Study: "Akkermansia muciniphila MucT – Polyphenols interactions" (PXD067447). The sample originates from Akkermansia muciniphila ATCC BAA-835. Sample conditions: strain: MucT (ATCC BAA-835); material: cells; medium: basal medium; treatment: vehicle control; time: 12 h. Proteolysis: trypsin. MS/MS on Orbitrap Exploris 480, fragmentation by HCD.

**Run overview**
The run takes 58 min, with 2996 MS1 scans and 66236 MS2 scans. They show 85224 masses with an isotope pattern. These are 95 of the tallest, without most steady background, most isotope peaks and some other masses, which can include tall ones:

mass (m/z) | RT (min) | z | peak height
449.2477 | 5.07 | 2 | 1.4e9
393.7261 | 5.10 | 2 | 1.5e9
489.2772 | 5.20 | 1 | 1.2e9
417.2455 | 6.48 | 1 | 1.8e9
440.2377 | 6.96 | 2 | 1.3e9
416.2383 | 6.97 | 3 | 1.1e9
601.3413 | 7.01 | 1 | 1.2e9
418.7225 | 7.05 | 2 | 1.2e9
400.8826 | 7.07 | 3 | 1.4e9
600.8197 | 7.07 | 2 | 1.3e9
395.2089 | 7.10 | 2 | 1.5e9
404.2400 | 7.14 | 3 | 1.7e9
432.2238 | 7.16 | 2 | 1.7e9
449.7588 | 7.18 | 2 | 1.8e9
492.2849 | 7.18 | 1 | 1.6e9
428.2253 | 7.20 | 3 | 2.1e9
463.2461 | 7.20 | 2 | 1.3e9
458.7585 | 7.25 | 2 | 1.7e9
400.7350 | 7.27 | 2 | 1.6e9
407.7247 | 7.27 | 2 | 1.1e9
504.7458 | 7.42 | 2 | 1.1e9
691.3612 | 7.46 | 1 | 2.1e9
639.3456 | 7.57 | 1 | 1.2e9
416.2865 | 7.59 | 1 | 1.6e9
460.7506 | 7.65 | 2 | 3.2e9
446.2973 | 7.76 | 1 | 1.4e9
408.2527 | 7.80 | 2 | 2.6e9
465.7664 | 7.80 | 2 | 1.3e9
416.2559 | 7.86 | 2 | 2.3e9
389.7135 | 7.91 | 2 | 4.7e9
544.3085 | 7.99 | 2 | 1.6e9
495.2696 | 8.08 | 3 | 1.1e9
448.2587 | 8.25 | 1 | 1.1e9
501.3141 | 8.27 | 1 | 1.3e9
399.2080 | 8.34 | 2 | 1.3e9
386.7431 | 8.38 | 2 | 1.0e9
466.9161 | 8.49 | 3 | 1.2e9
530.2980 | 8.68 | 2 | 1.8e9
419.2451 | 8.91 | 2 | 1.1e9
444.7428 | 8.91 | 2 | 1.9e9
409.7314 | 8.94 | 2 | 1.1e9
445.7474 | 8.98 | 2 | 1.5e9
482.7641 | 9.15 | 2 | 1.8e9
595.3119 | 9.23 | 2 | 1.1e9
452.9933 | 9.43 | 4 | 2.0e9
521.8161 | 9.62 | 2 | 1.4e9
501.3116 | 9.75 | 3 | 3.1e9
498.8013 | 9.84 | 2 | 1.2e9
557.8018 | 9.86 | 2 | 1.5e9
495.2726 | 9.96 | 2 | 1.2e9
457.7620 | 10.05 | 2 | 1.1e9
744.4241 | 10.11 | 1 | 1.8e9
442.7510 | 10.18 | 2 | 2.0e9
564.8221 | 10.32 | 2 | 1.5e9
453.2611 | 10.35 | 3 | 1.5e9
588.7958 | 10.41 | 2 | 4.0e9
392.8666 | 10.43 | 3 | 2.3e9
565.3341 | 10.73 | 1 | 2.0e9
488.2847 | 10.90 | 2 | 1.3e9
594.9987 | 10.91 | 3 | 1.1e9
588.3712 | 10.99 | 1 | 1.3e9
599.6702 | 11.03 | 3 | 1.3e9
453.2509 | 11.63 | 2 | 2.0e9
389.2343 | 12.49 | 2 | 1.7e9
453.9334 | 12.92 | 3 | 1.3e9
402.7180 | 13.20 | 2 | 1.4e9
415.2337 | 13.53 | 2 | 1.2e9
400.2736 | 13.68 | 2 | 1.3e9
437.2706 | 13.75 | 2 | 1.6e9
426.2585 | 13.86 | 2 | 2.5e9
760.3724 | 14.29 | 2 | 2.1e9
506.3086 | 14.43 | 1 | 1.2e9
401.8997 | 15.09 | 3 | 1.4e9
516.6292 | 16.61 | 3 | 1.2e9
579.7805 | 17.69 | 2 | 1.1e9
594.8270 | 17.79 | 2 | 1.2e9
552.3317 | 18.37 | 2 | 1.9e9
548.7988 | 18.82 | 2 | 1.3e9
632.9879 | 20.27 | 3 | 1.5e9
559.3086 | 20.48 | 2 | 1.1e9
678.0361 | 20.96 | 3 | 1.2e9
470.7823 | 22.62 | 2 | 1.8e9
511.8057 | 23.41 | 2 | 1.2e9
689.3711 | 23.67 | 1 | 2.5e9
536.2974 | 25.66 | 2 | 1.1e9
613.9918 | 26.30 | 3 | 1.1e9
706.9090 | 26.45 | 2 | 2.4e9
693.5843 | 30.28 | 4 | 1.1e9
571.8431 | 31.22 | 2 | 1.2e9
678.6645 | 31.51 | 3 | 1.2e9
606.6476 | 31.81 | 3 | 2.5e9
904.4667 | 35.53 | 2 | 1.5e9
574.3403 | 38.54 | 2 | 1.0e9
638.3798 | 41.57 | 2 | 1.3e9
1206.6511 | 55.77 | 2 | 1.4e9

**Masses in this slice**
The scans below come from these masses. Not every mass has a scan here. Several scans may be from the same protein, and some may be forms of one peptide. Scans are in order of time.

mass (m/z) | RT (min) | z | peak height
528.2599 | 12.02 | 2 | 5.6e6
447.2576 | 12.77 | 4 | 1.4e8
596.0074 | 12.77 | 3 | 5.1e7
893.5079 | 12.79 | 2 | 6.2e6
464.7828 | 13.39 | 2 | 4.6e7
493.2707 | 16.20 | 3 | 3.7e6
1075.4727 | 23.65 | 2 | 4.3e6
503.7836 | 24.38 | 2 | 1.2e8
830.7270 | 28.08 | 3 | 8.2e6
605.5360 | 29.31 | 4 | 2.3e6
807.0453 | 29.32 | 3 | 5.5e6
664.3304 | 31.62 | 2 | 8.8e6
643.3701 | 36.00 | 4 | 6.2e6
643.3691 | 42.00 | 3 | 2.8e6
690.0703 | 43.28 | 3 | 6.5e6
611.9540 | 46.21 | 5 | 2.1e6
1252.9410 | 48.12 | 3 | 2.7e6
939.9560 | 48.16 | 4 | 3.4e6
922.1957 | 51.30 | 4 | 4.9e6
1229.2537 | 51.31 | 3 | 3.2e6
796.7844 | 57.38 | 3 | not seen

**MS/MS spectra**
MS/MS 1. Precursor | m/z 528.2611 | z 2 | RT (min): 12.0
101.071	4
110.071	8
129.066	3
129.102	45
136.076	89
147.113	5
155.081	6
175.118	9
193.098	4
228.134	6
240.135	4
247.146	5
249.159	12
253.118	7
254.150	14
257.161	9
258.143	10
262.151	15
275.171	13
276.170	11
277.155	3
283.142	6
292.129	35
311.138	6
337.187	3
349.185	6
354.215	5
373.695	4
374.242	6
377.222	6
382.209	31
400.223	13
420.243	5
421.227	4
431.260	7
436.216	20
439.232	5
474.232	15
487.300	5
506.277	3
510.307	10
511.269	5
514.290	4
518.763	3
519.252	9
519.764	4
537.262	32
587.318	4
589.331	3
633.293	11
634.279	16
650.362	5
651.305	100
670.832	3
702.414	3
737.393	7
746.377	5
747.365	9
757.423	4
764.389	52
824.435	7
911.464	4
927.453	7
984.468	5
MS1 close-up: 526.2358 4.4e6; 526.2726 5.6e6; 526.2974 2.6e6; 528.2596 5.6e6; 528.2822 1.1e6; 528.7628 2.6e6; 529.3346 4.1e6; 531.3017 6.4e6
Potential peptides:
  AGYLNTSSSR (confidence 99%)
Protein: Uncharacterized protein (Amuc_0495, B2UNW3)
Annotated peaks: 175.12: y1; 262.15: y2; 349.19: y3; 436.22: y4; 537.26: y5; 651.31: y6; 764.39: y7; 927.45: y8; 984.47: y9; 129.07: b2; 292.13: b3; 519.25: b5; 633.29: y6-H2O; 634.28: y6-NH3; 746.38: y7-H2O; 747.37: y7-NH3; 373.70: y7-H2O^2+; 101.07: a2; 228.13: int LN; 249.16: int YL-CO; 277.16: int YL; 136.08: imm. Y

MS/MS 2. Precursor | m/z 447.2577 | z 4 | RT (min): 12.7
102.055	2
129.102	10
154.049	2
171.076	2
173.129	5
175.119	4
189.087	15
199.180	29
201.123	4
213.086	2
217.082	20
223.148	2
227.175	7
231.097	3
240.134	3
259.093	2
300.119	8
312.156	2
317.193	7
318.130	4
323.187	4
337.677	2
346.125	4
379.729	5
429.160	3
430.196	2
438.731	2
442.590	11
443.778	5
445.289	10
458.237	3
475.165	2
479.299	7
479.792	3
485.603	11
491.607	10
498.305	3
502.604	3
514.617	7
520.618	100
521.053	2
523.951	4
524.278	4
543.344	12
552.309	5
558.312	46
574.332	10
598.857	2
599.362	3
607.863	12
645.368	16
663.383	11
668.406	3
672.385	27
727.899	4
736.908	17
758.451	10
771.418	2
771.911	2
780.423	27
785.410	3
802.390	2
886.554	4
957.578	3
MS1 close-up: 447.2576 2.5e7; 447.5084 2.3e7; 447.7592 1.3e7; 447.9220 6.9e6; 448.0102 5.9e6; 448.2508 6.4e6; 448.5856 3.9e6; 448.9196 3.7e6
Potential peptides:
  ILSEEEKAKLAEKAAR (confidence 99%)
Protein: Methionine--tRNA ligase (Amuc_2103, B2UPN4)
Annotated peaks: 175.12: y1; 317.19: y3; 445.29: y4; 223.15: y4^2+; 574.33: y5; 645.37: y6; 323.19: y6^2+; 758.45: y7; 379.73: y7^2+; 886.55: y8; 443.78: y8^2+; 957.58: y9; 479.30: y9^2+; 543.34: y10^2+; 607.86: y11^2+; 672.39: y12^2+; 736.91: y13^2+; 491.61: y13^3+; 780.42: y14^2+; 520.62: y14^3+; 558.31: y15^3+; 227.18: b2; 598.86: y11-H2O^2+; 663.38: y12-H2O^2+; 727.90: y13-H2O^2+; 771.42: y14-H2O^2+; 771.91: y14-NH3^2+; 199.18: a2; 173.13: int LS-CO; 189.09: int SE-CO; 201.12: int LS; 217.08: int SE; 231.10: int EE-CO; 259.09: int EE; 346.13: int SEE; 475.17: int SEEE; 102.06: imm. E; 599.36: y11-H2O^2+ M+1

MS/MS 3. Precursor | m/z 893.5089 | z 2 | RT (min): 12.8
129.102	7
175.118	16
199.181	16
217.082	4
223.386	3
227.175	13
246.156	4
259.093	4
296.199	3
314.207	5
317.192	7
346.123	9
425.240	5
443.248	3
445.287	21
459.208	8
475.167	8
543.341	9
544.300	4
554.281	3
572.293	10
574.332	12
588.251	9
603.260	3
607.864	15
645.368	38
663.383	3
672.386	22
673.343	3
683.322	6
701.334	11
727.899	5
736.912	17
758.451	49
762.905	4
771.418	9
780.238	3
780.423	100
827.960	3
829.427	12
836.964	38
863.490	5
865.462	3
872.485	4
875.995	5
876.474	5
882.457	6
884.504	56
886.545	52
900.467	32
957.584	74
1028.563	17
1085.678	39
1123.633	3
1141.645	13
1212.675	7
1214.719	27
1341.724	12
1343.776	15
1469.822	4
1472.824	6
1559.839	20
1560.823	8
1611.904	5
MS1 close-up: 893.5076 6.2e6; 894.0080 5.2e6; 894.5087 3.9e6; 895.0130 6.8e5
Same neutral mass as scan 2, at another charge and at about the same time. Recurring here: scan 2's y7, y8, y9, y10^2+, y11^2+, y12^2+, y13^2+ and y14^2+.
Potential peptides:
  ILSEEEKAKLAEKAAR (confidence 99%)
Protein: Methionine--tRNA ligase (Amuc_2103, B2UPN4)
Annotated peaks: 175.12: y1; 246.16: y2; 317.19: y3; 445.29: y4; 574.33: y5; 645.37: y6; 758.45: y7; 886.55: y8; 957.58: y9; 1085.68: y10; 543.34: y10^2+; 1214.72: y11; 607.86: y11^2+; 672.39: y12^2+; 736.91: y13^2+; 1559.84: y14; 780.42: y14^2+; 836.96: y15^2+; 227.18: b2; 314.21: b3; 443.25: b4; 572.29: b5; 701.33: b6; 829.43: b7; 900.47: b8; 1028.56: b9; 1141.65: b10; 1212.68: b11; 1341.72: b12; 1469.82: b13; 1611.90: b15; 663.38: y12-H2O^2+; 727.90: y13-H2O^2+; 771.42: y14-H2O^2+; 827.96: y15-H2O^2+; 296.20: b3-H2O; 425.24: b4-H2O; 554.28: b5-H2O; 683.32: b6-H2O; 882.46: b8-H2O; 1123.63: b10-H2O; 199.18: a2; 544.30: a5; 673.34: a6; 884.50: parent-H2O^2+; 217.08: int SE; 259.09: int EE; 346.12: int SEE; 459.21: int LSEE; 475.17: int SEEE

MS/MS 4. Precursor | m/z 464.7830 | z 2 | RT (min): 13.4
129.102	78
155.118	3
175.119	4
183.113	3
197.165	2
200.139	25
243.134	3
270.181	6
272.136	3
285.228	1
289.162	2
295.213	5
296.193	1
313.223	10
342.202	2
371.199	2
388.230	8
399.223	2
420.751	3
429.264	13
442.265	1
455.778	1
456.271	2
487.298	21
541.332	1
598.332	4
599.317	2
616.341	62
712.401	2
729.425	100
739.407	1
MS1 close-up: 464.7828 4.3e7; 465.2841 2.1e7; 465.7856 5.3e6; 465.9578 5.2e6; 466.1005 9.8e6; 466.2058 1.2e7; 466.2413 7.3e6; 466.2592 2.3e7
Potential peptides:
  KAIEK[Acetyl]AAR (confidence 45%)
  KLAEK[Acetyl]AAR (confidence 25%)
Annotated peaks for the leading candidate: 175.12: y1; 487.30: y4; 616.34: y5; 729.43: y6; 200.14: b2; 313.22: b3; 442.27: b4; 598.33: y5-H2O; 599.32: y5-NH3; 712.40: y6-NH3; 183.11: b2-NH3; 295.21: b3-H2O; 296.19: b3-NH3; 285.23: a3; 455.78: parent-H2O^2+; 456.27: parent-NH3^2+; 243.13: int IE

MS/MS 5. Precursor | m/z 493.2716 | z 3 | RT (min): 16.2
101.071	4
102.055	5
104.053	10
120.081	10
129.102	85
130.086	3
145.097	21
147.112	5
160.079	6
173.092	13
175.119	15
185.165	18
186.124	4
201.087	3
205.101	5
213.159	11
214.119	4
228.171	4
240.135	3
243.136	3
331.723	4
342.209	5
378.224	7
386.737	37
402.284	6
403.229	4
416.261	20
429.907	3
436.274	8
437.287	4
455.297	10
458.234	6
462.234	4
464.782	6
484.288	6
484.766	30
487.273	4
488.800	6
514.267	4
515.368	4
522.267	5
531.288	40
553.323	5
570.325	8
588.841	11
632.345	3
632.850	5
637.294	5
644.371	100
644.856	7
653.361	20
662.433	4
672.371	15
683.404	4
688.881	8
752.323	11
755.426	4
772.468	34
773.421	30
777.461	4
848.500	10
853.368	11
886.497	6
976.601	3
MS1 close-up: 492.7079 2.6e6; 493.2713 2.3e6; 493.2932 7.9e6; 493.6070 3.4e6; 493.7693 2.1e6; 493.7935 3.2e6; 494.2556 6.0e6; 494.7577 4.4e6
Potential peptides:
  TAEAEKADFLVKR (confidence 99%)
Protein: Uncharacterized protein (Amuc_0495, B2UNW3)
Annotated peaks: 175.12: y1; 402.28: y3; 515.37: y4; 662.43: y5; 331.72: y5^2+; 777.46: y6; 848.50: y7; 976.60: y8; 488.80: y8^2+; 553.32: y9^2+; 588.84: y10^2+; 653.36: y11^2+; 688.88: y12^2+; 173.09: b2; 644.86: y11-NH3^2+; 145.10: a2; 487.27: parent-H2O^3+; 462.23: int KADF; 102.06: imm. E; 120.08: imm. F
Probably mixed in: VLELQAQGK [z=2] - 147.11: y1; 213.16: b2; 403.23: y4; 531.29: y5; 644.37: y6; 773.42: y7; 886.50: y8

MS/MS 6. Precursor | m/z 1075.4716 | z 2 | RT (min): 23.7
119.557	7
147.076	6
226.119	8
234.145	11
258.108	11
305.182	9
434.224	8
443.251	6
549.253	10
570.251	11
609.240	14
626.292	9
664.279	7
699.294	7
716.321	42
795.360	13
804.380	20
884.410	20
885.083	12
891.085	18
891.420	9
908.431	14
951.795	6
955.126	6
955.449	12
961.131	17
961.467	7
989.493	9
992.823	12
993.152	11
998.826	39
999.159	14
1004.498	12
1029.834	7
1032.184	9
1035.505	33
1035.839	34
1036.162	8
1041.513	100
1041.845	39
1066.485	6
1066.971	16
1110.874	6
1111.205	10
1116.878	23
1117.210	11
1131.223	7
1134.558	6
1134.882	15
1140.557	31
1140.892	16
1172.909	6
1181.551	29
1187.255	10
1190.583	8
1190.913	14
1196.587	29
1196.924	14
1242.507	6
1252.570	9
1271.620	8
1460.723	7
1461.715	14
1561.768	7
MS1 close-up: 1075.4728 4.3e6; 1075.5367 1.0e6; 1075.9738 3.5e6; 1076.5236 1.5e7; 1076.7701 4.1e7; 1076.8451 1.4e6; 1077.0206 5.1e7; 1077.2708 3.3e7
Potential peptides:
  RYC[Propionamide]DSVISGAEAYDDEASK (confidence 35%)
Protein: Methionine--tRNA ligase (Amuc_2103, B2UPN4), if the peptide is right
Annotated peaks: 234.15: y2; 305.18: y3; 434.22: y4; 549.25: y5; 664.28: y6; 1242.51: y12; 609.24: b4; 908.43: b7; 1252.57: b11; 1066.97: parent-NH3^2+

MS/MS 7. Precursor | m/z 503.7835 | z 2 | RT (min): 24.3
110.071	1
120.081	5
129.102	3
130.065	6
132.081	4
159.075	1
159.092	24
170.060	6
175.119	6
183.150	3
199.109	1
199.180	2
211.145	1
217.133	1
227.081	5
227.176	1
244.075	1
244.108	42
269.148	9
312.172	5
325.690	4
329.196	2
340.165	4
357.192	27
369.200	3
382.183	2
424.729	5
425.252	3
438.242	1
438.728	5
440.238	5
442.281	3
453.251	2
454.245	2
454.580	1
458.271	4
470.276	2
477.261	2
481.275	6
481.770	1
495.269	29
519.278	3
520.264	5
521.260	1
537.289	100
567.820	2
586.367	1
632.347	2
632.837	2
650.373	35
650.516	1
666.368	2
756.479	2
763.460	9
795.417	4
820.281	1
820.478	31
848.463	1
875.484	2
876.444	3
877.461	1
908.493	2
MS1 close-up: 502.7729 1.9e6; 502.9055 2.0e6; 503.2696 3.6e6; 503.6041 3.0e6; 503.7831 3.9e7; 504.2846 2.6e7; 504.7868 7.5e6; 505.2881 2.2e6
Potential peptides:
  WGILPAGHR (confidence 99%)
Protein: Methionine--tRNA ligase (Amuc_2103, B2UPN4)
Annotated peaks: 175.12: y1; 369.20: y3; 440.24: y4; 537.29: y5; 269.15: y5^2+; 650.37: y6; 325.69: y6^2+; 763.46: y7; 820.48: y8; 244.11: b2; 357.19: b3; 470.28: b4; 520.26: y5-NH3; 329.20: a3; 442.28: a4; 495.27: parent-NH3^2+; 183.15: int LP-CO; 199.18: int IL-CO; 211.15: int LP; 227.18: int IL; 110.07: imm. H; 159.09: imm. W

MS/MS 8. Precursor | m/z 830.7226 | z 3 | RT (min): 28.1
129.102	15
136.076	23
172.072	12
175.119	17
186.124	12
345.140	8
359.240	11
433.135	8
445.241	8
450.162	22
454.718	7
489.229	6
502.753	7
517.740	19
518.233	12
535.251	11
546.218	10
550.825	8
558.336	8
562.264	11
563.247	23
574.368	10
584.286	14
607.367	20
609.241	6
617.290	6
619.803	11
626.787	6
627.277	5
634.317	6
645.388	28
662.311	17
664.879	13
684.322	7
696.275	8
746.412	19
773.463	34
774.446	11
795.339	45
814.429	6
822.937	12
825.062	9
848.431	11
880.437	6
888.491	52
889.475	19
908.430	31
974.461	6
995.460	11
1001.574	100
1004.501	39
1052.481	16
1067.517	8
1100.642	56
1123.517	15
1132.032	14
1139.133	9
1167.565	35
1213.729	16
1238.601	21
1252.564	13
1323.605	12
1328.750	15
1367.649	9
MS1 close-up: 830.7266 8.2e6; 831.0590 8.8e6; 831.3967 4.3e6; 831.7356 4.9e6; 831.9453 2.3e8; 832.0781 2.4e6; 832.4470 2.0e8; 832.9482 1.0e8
Potential peptides:
  RYC[Propionamide]DSVISGAEAYDDEASKALR (confidence 70%)
Protein: Methionine--tRNA ligase (Amuc_2103, B2UPN4), if the peptide is right
Annotated peaks: 175.12: y1; 359.24: y3; 574.37: y5; 774.45: y7; 889.48: y8; 445.24: y8^2+; 1004.50: y9; 502.75: y9^2+; 1167.57: y10; 584.29: y10^2+; 1238.60: y11; 619.80: y11^2+; 1367.65: y12; 684.32: y12^2+; 609.24: b4; 696.28: b5; 795.34: b6; 908.43: b7; 454.72: b7^2+; 995.46: b8; 1052.48: b9; 1123.52: b10; 562.26: b10^2+; 1252.56: b11; 626.79: b11^2+; 1323.61: b12; 662.31: b12^2+; 489.23: b8-H2O^2+; 517.74: b9-H2O^2+; 518.23: b9-NH3^2+; 880.44: a7; 345.14: int SGAE; 136.08: imm. Y

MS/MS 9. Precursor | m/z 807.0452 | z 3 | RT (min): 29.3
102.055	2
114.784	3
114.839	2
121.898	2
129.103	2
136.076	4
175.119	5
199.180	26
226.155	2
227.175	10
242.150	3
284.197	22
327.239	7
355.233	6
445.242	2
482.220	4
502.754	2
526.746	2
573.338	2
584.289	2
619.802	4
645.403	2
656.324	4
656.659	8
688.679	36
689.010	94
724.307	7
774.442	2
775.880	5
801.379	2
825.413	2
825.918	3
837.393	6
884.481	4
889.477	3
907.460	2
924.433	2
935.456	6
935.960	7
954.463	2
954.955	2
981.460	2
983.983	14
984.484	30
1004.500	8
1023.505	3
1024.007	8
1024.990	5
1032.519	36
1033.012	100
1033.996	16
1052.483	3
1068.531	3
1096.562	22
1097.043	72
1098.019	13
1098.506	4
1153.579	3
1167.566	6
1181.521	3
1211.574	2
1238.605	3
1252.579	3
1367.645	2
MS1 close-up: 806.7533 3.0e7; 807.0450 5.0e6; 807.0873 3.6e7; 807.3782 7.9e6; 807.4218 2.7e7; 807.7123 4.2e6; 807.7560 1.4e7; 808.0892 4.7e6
Potential peptides:
  RYCDSVISGAEAYDDEASKALR (confidence 90%)
Protein: Methionine--tRNA ligase (Amuc_2103, B2UPN4)
Annotated peaks: 175.12: y1; 645.40: y6; 774.44: y7; 889.48: y8; 445.24: y8^2+; 1004.50: y9; 502.75: y9^2+; 1167.57: y10; 584.29: y10^2+; 1238.61: y11; 619.80: y11^2+; 1367.65: y12; 724.31: b6; 837.39: b7; 924.43: b8; 981.46: b9; 1052.48: b10; 526.75: b10^2+; 1181.52: b11; 1252.58: b12; 482.22: b9-H2O^2+; 801.38: parent-NH3^3+; 102.06: imm. E; 136.08: imm. Y

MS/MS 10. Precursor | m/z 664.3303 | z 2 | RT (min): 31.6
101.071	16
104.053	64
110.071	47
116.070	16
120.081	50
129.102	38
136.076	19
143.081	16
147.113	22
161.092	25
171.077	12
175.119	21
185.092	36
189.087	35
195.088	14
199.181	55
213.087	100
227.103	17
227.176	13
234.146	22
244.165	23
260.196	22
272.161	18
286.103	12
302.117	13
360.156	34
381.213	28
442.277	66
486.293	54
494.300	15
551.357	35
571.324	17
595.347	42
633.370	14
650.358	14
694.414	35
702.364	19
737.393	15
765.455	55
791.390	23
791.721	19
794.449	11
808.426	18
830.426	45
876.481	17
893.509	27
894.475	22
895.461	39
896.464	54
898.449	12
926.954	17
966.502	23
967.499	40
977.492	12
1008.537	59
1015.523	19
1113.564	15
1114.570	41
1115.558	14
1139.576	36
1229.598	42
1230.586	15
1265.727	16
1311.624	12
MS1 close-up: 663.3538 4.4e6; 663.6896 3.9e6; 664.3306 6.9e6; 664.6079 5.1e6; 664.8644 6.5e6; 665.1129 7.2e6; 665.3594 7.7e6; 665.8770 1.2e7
Potential peptides:
  STMDQAVTLFSK (confidence 99%)
Protein: Methionine--tRNA ligase (Amuc_2103, B2UPN4)
Annotated peaks: 147.11: y1; 234.15: y2; 381.21: y3; 494.30: y4; 595.35: y5; 694.41: y6; 765.46: y7; 893.51: y8; 1008.54: y9; 1139.58: y10; 189.09: b2; 129.10: y1-H2O; 876.48: y8-NH3; 171.08: b2-H2O; 302.12: b3-H2O; 161.09: a2; 272.16: int AVT; 101.07: imm. Q; 104.05: imm. M; 120.08: imm. F

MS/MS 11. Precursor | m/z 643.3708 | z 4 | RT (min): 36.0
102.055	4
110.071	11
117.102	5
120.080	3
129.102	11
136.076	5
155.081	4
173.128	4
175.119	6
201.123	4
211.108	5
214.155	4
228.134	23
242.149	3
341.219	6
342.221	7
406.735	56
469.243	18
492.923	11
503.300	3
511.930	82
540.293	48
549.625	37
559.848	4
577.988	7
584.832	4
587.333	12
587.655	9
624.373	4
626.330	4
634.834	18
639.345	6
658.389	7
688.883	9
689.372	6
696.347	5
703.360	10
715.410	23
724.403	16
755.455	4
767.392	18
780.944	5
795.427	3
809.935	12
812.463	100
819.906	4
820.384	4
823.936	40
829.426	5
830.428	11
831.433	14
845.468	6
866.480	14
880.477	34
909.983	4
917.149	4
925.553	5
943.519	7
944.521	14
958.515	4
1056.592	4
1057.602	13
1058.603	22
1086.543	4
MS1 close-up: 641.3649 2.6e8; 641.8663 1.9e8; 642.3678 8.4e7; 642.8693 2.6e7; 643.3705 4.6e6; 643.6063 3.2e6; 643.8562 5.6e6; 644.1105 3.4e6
Potential peptides:
  RQEEIVRDLEHAGLLPGAGKLIR (confidence 90%)
Protein: Haloacid dehalogenase (CXT95_04245, A0AAX0WMQ1)
Annotated peaks: 175.12: y1; 634.83: b10^2+; 703.36: b11^2+; 469.24: b11^3+; 492.92: b12^3+; 767.39: b13^2+; 511.93: b13^3+; 823.94: b14^2+; 549.63: b14^3+; 880.48: b15^2+; 242.15: int AGL; 102.06: imm. E; 110.07: imm. H

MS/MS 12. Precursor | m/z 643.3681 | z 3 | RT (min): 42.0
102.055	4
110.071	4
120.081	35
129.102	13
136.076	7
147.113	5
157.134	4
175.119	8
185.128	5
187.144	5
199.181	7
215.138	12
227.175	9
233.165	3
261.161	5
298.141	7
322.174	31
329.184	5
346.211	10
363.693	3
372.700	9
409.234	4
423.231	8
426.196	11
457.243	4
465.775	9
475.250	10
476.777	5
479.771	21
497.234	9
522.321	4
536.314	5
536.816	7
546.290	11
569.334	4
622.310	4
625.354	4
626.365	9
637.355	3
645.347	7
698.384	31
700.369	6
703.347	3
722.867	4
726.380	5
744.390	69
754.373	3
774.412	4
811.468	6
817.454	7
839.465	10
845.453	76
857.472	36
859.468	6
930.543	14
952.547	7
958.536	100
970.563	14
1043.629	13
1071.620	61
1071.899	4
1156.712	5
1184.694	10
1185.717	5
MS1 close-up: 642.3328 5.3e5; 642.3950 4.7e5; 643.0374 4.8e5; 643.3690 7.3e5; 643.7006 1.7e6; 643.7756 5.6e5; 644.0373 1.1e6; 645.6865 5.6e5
Potential peptides:
  AIRDLEFLLLTPAEQAK (confidence 99%)
Protein: Uncharacterized protein (Amuc_0495, B2UNW3)
Annotated peaks: 147.11: y1; 346.21: y3; 475.25: y4; 546.29: y5; 322.17: y6^2+; 744.39: y7; 372.70: y7^2+; 857.47: y8; 970.56: y9; 185.13: b2; 569.33: b5; 698.38: b6; 845.45: b7; 423.23: b7^2+; 958.54: b8; 479.77: b8^2+; 1071.62: b9; 536.31: b9^2+; 1184.69: b10; 129.10: y1-H2O; 329.18: y3-NH3; 457.24: y4-H2O; 726.38: y7-H2O; 363.69: y7-H2O^2+; 839.47: y8-H2O; 952.55: y9-H2O; 476.78: y9-H2O^2+; 157.13: a2; 817.45: a7; 930.54: a8; 1043.63: a9; 1156.71: a10; 637.36: parent-H2O^3+; 187.14: int LT-CO; 199.18: int LL-CO; 215.14: int LT; 227.18: int LL; 233.17: int FL-CO; 261.16: int FL; 298.14: int PAE; 426.20: int PAEQ; 497.23: int PAEQA; 102.06: imm. E; 120.08: imm. F

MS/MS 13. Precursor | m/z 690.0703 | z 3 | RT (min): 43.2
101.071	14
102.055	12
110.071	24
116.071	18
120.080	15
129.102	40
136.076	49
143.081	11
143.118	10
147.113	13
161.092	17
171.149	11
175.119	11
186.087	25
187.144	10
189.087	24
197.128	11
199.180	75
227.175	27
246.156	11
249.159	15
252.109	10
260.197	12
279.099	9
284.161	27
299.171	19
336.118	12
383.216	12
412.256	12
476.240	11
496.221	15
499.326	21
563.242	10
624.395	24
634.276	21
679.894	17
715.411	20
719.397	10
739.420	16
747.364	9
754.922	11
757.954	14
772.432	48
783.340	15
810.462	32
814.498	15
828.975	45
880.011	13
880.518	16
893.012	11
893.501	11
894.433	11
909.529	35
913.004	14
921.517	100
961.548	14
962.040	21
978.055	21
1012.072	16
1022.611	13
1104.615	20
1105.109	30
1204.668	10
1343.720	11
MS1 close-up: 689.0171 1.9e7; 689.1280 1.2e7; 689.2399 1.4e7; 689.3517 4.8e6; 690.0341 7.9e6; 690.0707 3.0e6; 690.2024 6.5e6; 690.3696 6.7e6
Potential peptides:
  ILGQLNAGDLFRGLTPAALK (confidence 99%)
Protein: Methionine--tRNA ligase (Amuc_2103, B2UPN4)
Annotated peaks: 147.11: y1; 260.20: y2; 499.33: y5; 679.89: y13^2+; 715.41: y14^2+; 772.43: y15^2+; 828.98: y16^2+; 893.01: y17^2+; 921.52: y18^2+; 978.06: y19^2+; 227.18: b2; 412.26: b4; 961.55: b19^2+; 129.10: y1-H2O; 913.00: y18-NH3^2+; 199.18: a2; 299.17: int LGQ; 101.07: imm. Q; 120.08: imm. F
Probably mixed in: KIPLKEQGSVEDIAALTAFLASDDAR [z=4] - 175.12: y1; 246.16: y2; 563.24: y5; 634.28: y6; 747.36: y7; 894.43: y8

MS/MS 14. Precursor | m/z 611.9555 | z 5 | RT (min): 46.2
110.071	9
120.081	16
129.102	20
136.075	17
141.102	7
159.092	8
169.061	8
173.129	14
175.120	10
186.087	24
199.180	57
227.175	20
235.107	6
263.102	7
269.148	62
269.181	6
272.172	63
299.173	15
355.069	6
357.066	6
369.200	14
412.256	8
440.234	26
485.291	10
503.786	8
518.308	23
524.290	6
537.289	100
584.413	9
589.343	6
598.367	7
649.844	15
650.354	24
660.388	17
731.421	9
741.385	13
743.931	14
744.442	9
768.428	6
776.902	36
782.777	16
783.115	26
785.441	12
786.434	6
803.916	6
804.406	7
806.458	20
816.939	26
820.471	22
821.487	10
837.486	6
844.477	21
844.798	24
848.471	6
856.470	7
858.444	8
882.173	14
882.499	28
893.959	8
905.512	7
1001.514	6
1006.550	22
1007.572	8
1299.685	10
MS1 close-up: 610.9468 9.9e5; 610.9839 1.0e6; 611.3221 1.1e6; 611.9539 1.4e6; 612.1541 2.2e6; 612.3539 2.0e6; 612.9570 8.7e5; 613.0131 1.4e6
Compared with scan 7, the neutral mass is about 2049.19 Da heavier. Recurring here: that scan's y1, y3, y4, y5, y5^2+ and y8.
Potential peptides:
  ILGQLNAGDLFRGLTPAALKWGILPAGHR (confidence 90%)
Protein: Methionine--tRNA ligase (Amuc_2103, B2UPN4)
Annotated peaks: 175.12: y1; 369.20: y3; 440.23: y4; 537.29: y5; 269.15: y5^2+; 820.47: y8; 1006.55: y9; 503.79: y9^2+; 743.93: y14^2+; 782.78: y22^3+; 806.46: y23^3+; 844.48: y24^3+; 882.17: y25^3+; 227.18: b2; 412.26: b4; 785.44: b15^2+; 199.18: a2; 186.09: int GQ; 299.17: int LGQ; 485.29: int LKWG; 110.07: imm. H; 120.08: imm. F; 159.09: imm. W; 783.12: y22^3+ M+1

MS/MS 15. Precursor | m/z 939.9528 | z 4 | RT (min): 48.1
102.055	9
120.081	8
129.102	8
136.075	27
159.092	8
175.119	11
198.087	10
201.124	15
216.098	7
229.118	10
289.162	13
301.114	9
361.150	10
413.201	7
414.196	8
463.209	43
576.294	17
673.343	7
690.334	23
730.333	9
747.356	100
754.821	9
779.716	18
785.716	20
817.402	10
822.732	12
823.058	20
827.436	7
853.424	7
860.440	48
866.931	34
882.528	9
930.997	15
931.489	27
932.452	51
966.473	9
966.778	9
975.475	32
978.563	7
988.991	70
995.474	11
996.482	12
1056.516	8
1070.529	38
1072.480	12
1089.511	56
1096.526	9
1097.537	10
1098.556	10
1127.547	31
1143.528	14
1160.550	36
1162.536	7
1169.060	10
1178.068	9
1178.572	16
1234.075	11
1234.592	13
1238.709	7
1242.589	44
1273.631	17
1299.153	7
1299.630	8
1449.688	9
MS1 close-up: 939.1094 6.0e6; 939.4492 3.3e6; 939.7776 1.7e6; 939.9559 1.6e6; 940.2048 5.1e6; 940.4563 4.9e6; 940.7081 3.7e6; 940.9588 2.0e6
Potential peptides:
  DITTGKDANFDADRLVMLYNTELANDLGNLC[Propionamide]NR (confidence 90%)
Protein: Methionine--tRNA ligase (Amuc_2103, B2UPN4)
Annotated peaks: 175.12: y1; 289.16: y2; 463.21: y3; 576.29: y4; 690.33: y5; 747.36: y6; 860.44: y7; 975.48: y8; 1089.51: y9; 1160.55: y10; 1273.63: y11; 229.12: b2; 817.40: b15^2+; 866.93: b16^2+; 932.45: b17^2+; 988.99: b18^2+; 1070.53: b19^2+; 1127.55: b20^2+; 1178.07: b21^2+; 785.72: b21^3+; 1242.59: b22^2+; 966.47: b26^3+; 730.33: y6-NH3; 1072.48: y9-NH3; 1143.53: y10-NH3; 413.20: b4-H2O; 1169.06: b21-H2O^2+; 1234.08: b22-NH3^2+; 201.12: a2; 198.09: int NT-H2O; 216.10: int NT; 301.11: int DAN; 414.20: int LAND; 102.06: imm. E; 120.08: imm. F; 136.08: imm. Y; 1178.57: b21^2+ M+1

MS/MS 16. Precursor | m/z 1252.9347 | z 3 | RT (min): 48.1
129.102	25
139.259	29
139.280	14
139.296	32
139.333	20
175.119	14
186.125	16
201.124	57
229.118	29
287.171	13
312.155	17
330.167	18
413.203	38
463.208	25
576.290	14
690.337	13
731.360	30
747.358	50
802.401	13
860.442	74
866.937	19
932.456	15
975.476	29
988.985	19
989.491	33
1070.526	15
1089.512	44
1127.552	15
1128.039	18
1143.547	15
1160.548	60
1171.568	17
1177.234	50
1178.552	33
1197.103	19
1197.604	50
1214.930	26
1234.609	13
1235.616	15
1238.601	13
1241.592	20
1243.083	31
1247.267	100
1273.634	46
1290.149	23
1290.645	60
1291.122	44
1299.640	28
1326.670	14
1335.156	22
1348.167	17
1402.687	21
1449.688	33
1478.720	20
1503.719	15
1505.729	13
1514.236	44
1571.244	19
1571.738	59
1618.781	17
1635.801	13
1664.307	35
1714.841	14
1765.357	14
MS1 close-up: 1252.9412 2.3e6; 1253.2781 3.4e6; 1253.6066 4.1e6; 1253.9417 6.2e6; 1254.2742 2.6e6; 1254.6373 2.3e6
Same neutral mass as scan 15, in a different charge state and at about the same time. The peaks in common include that scan's y4, y5, y6, y7, y8, y9, y10 and y11.
Potential peptides:
  DITTGKDANFDADRLVMLYNTELANDLGNLC[Propionamide]NR (confidence 75%)
Protein: Methionine--tRNA ligase (Amuc_2103, B2UPN4), if the peptide is right
Annotated peaks: 175.12: y1; 463.21: y3; 576.29: y4; 690.34: y5; 747.36: y6; 860.44: y7; 975.48: y8; 1089.51: y9; 1160.55: y10; 1273.63: y11; 1402.69: y12; 1503.72: y13; 1197.10: y20^2+; 1290.15: y22^2+; 1571.24: y27^2+; 229.12: b2; 330.17: b3; 731.36: b7; 802.40: b8; 1178.55: b11; 866.94: b16^2+; 932.46: b17^2+; 988.99: b18^2+; 1070.53: b19^2+; 1127.55: b20^2+; 1505.73: b27^2+; 312.16: b3-H2O; 413.20: b4-H2O; 1714.84: b16-H2O; 201.12: a2; 1247.27: parent-NH3^3+; 186.13: int GK; 287.17: int TGK; 989.49: b18^2+ M+1; 1197.60: y20^2+ M+1; 1290.65: y22^2+ M+1; 1571.74: y27^2+ M+1

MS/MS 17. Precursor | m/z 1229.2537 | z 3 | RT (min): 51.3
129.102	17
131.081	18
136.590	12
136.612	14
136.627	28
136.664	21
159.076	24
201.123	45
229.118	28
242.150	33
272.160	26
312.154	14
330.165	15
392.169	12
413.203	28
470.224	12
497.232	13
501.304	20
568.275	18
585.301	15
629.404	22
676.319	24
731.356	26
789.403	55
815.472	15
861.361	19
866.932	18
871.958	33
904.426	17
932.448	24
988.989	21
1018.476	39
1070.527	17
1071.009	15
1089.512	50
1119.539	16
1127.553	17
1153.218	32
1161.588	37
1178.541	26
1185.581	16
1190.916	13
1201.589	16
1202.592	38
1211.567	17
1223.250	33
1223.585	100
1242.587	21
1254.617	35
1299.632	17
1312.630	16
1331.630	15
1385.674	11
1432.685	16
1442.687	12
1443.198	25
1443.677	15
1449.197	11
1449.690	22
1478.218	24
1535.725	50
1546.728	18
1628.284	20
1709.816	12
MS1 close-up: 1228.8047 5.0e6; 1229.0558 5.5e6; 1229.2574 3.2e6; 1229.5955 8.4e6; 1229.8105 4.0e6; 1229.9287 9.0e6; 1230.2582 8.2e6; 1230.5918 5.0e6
Compared with scan 15, this peptide measures about 71.04 Da lighter. Recurring here: scan 15's b2, b16^2+, b17^2+, b18^2+, b19^2+, b20^2+ and b22^2+. Moved by the same mass: that scan's y3 to 392.17, y6 to 676.32, y7 to 789.40, y8 to 904.43, y9 to 1018.48.
Potential peptides:
  DITTGKDANFDADRLVMLYNTELANDLGNLCNR (confidence 99%)
Protein: Methionine--tRNA ligase (Amuc_2103, B2UPN4)
Annotated peaks: 392.17: y3; 676.32: y6; 789.40: y7; 904.43: y8; 1018.48: y9; 1089.51: y10; 1202.59: y11; 1331.63: y12; 1432.69: y13; 1546.73: y14; 1709.82: y15; 1161.59: y20^2+; 1254.62: y22^2+; 1385.67: y24^2+; 1442.69: y25^2+; 1478.22: y26^2+; 1535.73: y27^2+; 1628.28: y29^2+; 1119.54: y30^3+; 1153.22: y31^3+; 1190.92: y32^3+; 229.12: b2; 330.17: b3; 731.36: b7; 1178.54: b11; 866.93: b16^2+; 932.45: b17^2+; 988.99: b18^2+; 1070.53: b19^2+; 1127.55: b20^2+; 1242.59: b22^2+; 1449.20: b26^2+; 1185.58: y11-NH3; 312.15: b3-H2O; 413.20: b4-H2O; 470.22: b5-H2O; 201.12: a2; 1223.25: parent-H2O^3+; 1223.59: parent-NH3^3+; 131.08: int TG-CO; 159.08: int TG; 1443.20: y25^2+ M+1; 1449.69: b26^2+ M+1

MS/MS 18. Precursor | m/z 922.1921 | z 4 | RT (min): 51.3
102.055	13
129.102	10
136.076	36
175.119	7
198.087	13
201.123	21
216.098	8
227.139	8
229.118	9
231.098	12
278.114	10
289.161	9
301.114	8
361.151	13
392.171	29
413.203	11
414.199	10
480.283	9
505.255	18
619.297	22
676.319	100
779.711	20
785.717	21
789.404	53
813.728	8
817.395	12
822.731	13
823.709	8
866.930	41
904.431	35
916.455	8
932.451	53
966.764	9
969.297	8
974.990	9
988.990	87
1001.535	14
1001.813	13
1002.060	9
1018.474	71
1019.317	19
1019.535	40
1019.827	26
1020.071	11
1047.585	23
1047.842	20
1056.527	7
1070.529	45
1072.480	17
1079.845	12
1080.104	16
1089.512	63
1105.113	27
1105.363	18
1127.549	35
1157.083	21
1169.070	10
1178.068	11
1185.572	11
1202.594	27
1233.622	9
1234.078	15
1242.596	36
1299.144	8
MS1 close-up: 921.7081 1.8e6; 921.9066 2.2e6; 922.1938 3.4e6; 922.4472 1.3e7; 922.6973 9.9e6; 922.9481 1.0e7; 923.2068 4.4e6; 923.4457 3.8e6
The same neutral mass as scan 17, in a different charge state and at about the same time. Shared peaks include scan 17's b22^2+, y3, y6, y7, y8, y9, y10 and y11.
Potential peptides:
  DITTGKDANFDADRLVMLYNTELANDLGNLCNR (confidence 99%)
Protein: Methionine--tRNA ligase (Amuc_2103, B2UPN4)
Annotated peaks: 175.12: y1; 289.16: y2; 392.17: y3; 505.26: y4; 619.30: y5; 676.32: y6; 789.40: y7; 904.43: y8; 1018.47: y9; 1089.51: y10; 1202.59: y11; 229.12: b2; 817.40: b15^2+; 866.93: b16^2+; 932.45: b17^2+; 988.99: b18^2+; 1070.53: b19^2+; 1127.55: b20^2+; 1178.07: b21^2+; 785.72: b21^3+; 1242.60: b22^2+; 1072.48: y10-NH3; 1185.57: y11-NH3; 413.20: b4-H2O; 1169.07: b21-H2O^2+; 1234.08: b22-NH3^2+; 201.12: a2; 198.09: int NT-H2O; 216.10: int NT; 231.10: int TE; 278.11: int YN; 301.11: int DAN; 414.20: int LAND; 102.06: imm. E; 136.08: imm. Y

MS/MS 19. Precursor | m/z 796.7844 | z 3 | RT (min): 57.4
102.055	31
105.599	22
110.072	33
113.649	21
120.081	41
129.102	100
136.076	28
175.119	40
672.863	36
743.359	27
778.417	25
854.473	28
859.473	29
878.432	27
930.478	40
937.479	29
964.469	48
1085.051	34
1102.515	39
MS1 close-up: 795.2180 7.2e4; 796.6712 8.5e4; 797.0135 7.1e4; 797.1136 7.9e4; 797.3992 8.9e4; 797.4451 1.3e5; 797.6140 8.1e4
Potential peptides: no confident match

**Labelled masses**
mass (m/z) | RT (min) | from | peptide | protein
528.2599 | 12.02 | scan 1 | AGYLNTSSSR | Uncharacterized protein (B2UNW3)
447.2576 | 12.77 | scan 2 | ILSEEEKAKLAEKAAR | Methionine--tRNA ligase (B2UPN4)
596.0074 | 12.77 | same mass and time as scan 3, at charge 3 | ILSEEEKAKLAEKAAR | Methionine--tRNA ligase (B2UPN4)
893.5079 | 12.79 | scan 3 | ILSEEEKAKLAEKAAR | Methionine--tRNA ligase (B2UPN4)
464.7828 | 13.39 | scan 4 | KAIEK[Acetyl]AAR (only a guess) | -
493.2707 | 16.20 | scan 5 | TAEAEKADFLVKR | Uncharacterized protein (B2UNW3)
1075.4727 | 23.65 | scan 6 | RYC[Propionamide]DSVISGAEAYDDEASK (only a guess) | Methionine--tRNA ligase (B2UPN4), if the peptide is right
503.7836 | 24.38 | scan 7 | WGILPAGHR | Methionine--tRNA ligase (B2UPN4)
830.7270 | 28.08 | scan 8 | RYC[Propionamide]DSVISGAEAYDDEASKALR (uncertain) | Methionine--tRNA ligase (B2UPN4), if the peptide is right
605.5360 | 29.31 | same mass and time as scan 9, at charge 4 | RYCDSVISGAEAYDDEASKALR | Methionine--tRNA ligase (B2UPN4)
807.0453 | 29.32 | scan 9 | RYCDSVISGAEAYDDEASKALR | Methionine--tRNA ligase (B2UPN4)
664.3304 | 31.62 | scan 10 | STMDQAVTLFSK | Methionine--tRNA ligase (B2UPN4)
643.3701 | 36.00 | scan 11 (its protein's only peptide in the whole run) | RQEEIVRDLEHAGLLPGAGKLIR | Haloacid dehalogenase (A0AAX0WMQ1) (rests on one peptide)
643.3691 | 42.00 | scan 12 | AIRDLEFLLLTPAEQAK | Uncharacterized protein (B2UNW3)
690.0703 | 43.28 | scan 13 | ILGQLNAGDLFRGLTPAALK | Methionine--tRNA ligase (B2UPN4)
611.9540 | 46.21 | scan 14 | ILGQLNAGDLFRGLTPAALKWGILPAGHR | Methionine--tRNA ligase (B2UPN4)
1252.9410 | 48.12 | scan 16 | DITTGKDANFDADRLVMLYNTELANDLGNLC[Propionamide]NR (uncertain) | Methionine--tRNA ligase (B2UPN4), if the peptide is right
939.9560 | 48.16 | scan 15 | DITTGKDANFDADRLVMLYNTELANDLGNLC[Propionamide]NR | Methionine--tRNA ligase (B2UPN4)
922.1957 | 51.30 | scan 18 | DITTGKDANFDADRLVMLYNTELANDLGNLCNR | Methionine--tRNA ligase (B2UPN4)
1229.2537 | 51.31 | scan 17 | DITTGKDANFDADRLVMLYNTELANDLGNLCNR | Methionine--tRNA ligase (B2UPN4)
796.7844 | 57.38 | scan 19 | unlabelled | -

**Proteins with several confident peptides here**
- Scans 1, 5 and 12: 3 peptides of Uncharacterized protein (Amuc_0495, B2UNW3). These scans cover residues 68-77, 295-307 and 344-360 of its 376 residues.
- Scans 2, 3, 7, 9, 10, 13, 14, 15, 17 and 18: 7 peptides of Methionine--tRNA ligase (Amuc_2103, B2UPN4). These scans cover residues 346-378, 385-418, 490-518 and 529-544 of its 550 residues. Scans 6, 8 and 16 may belong here too.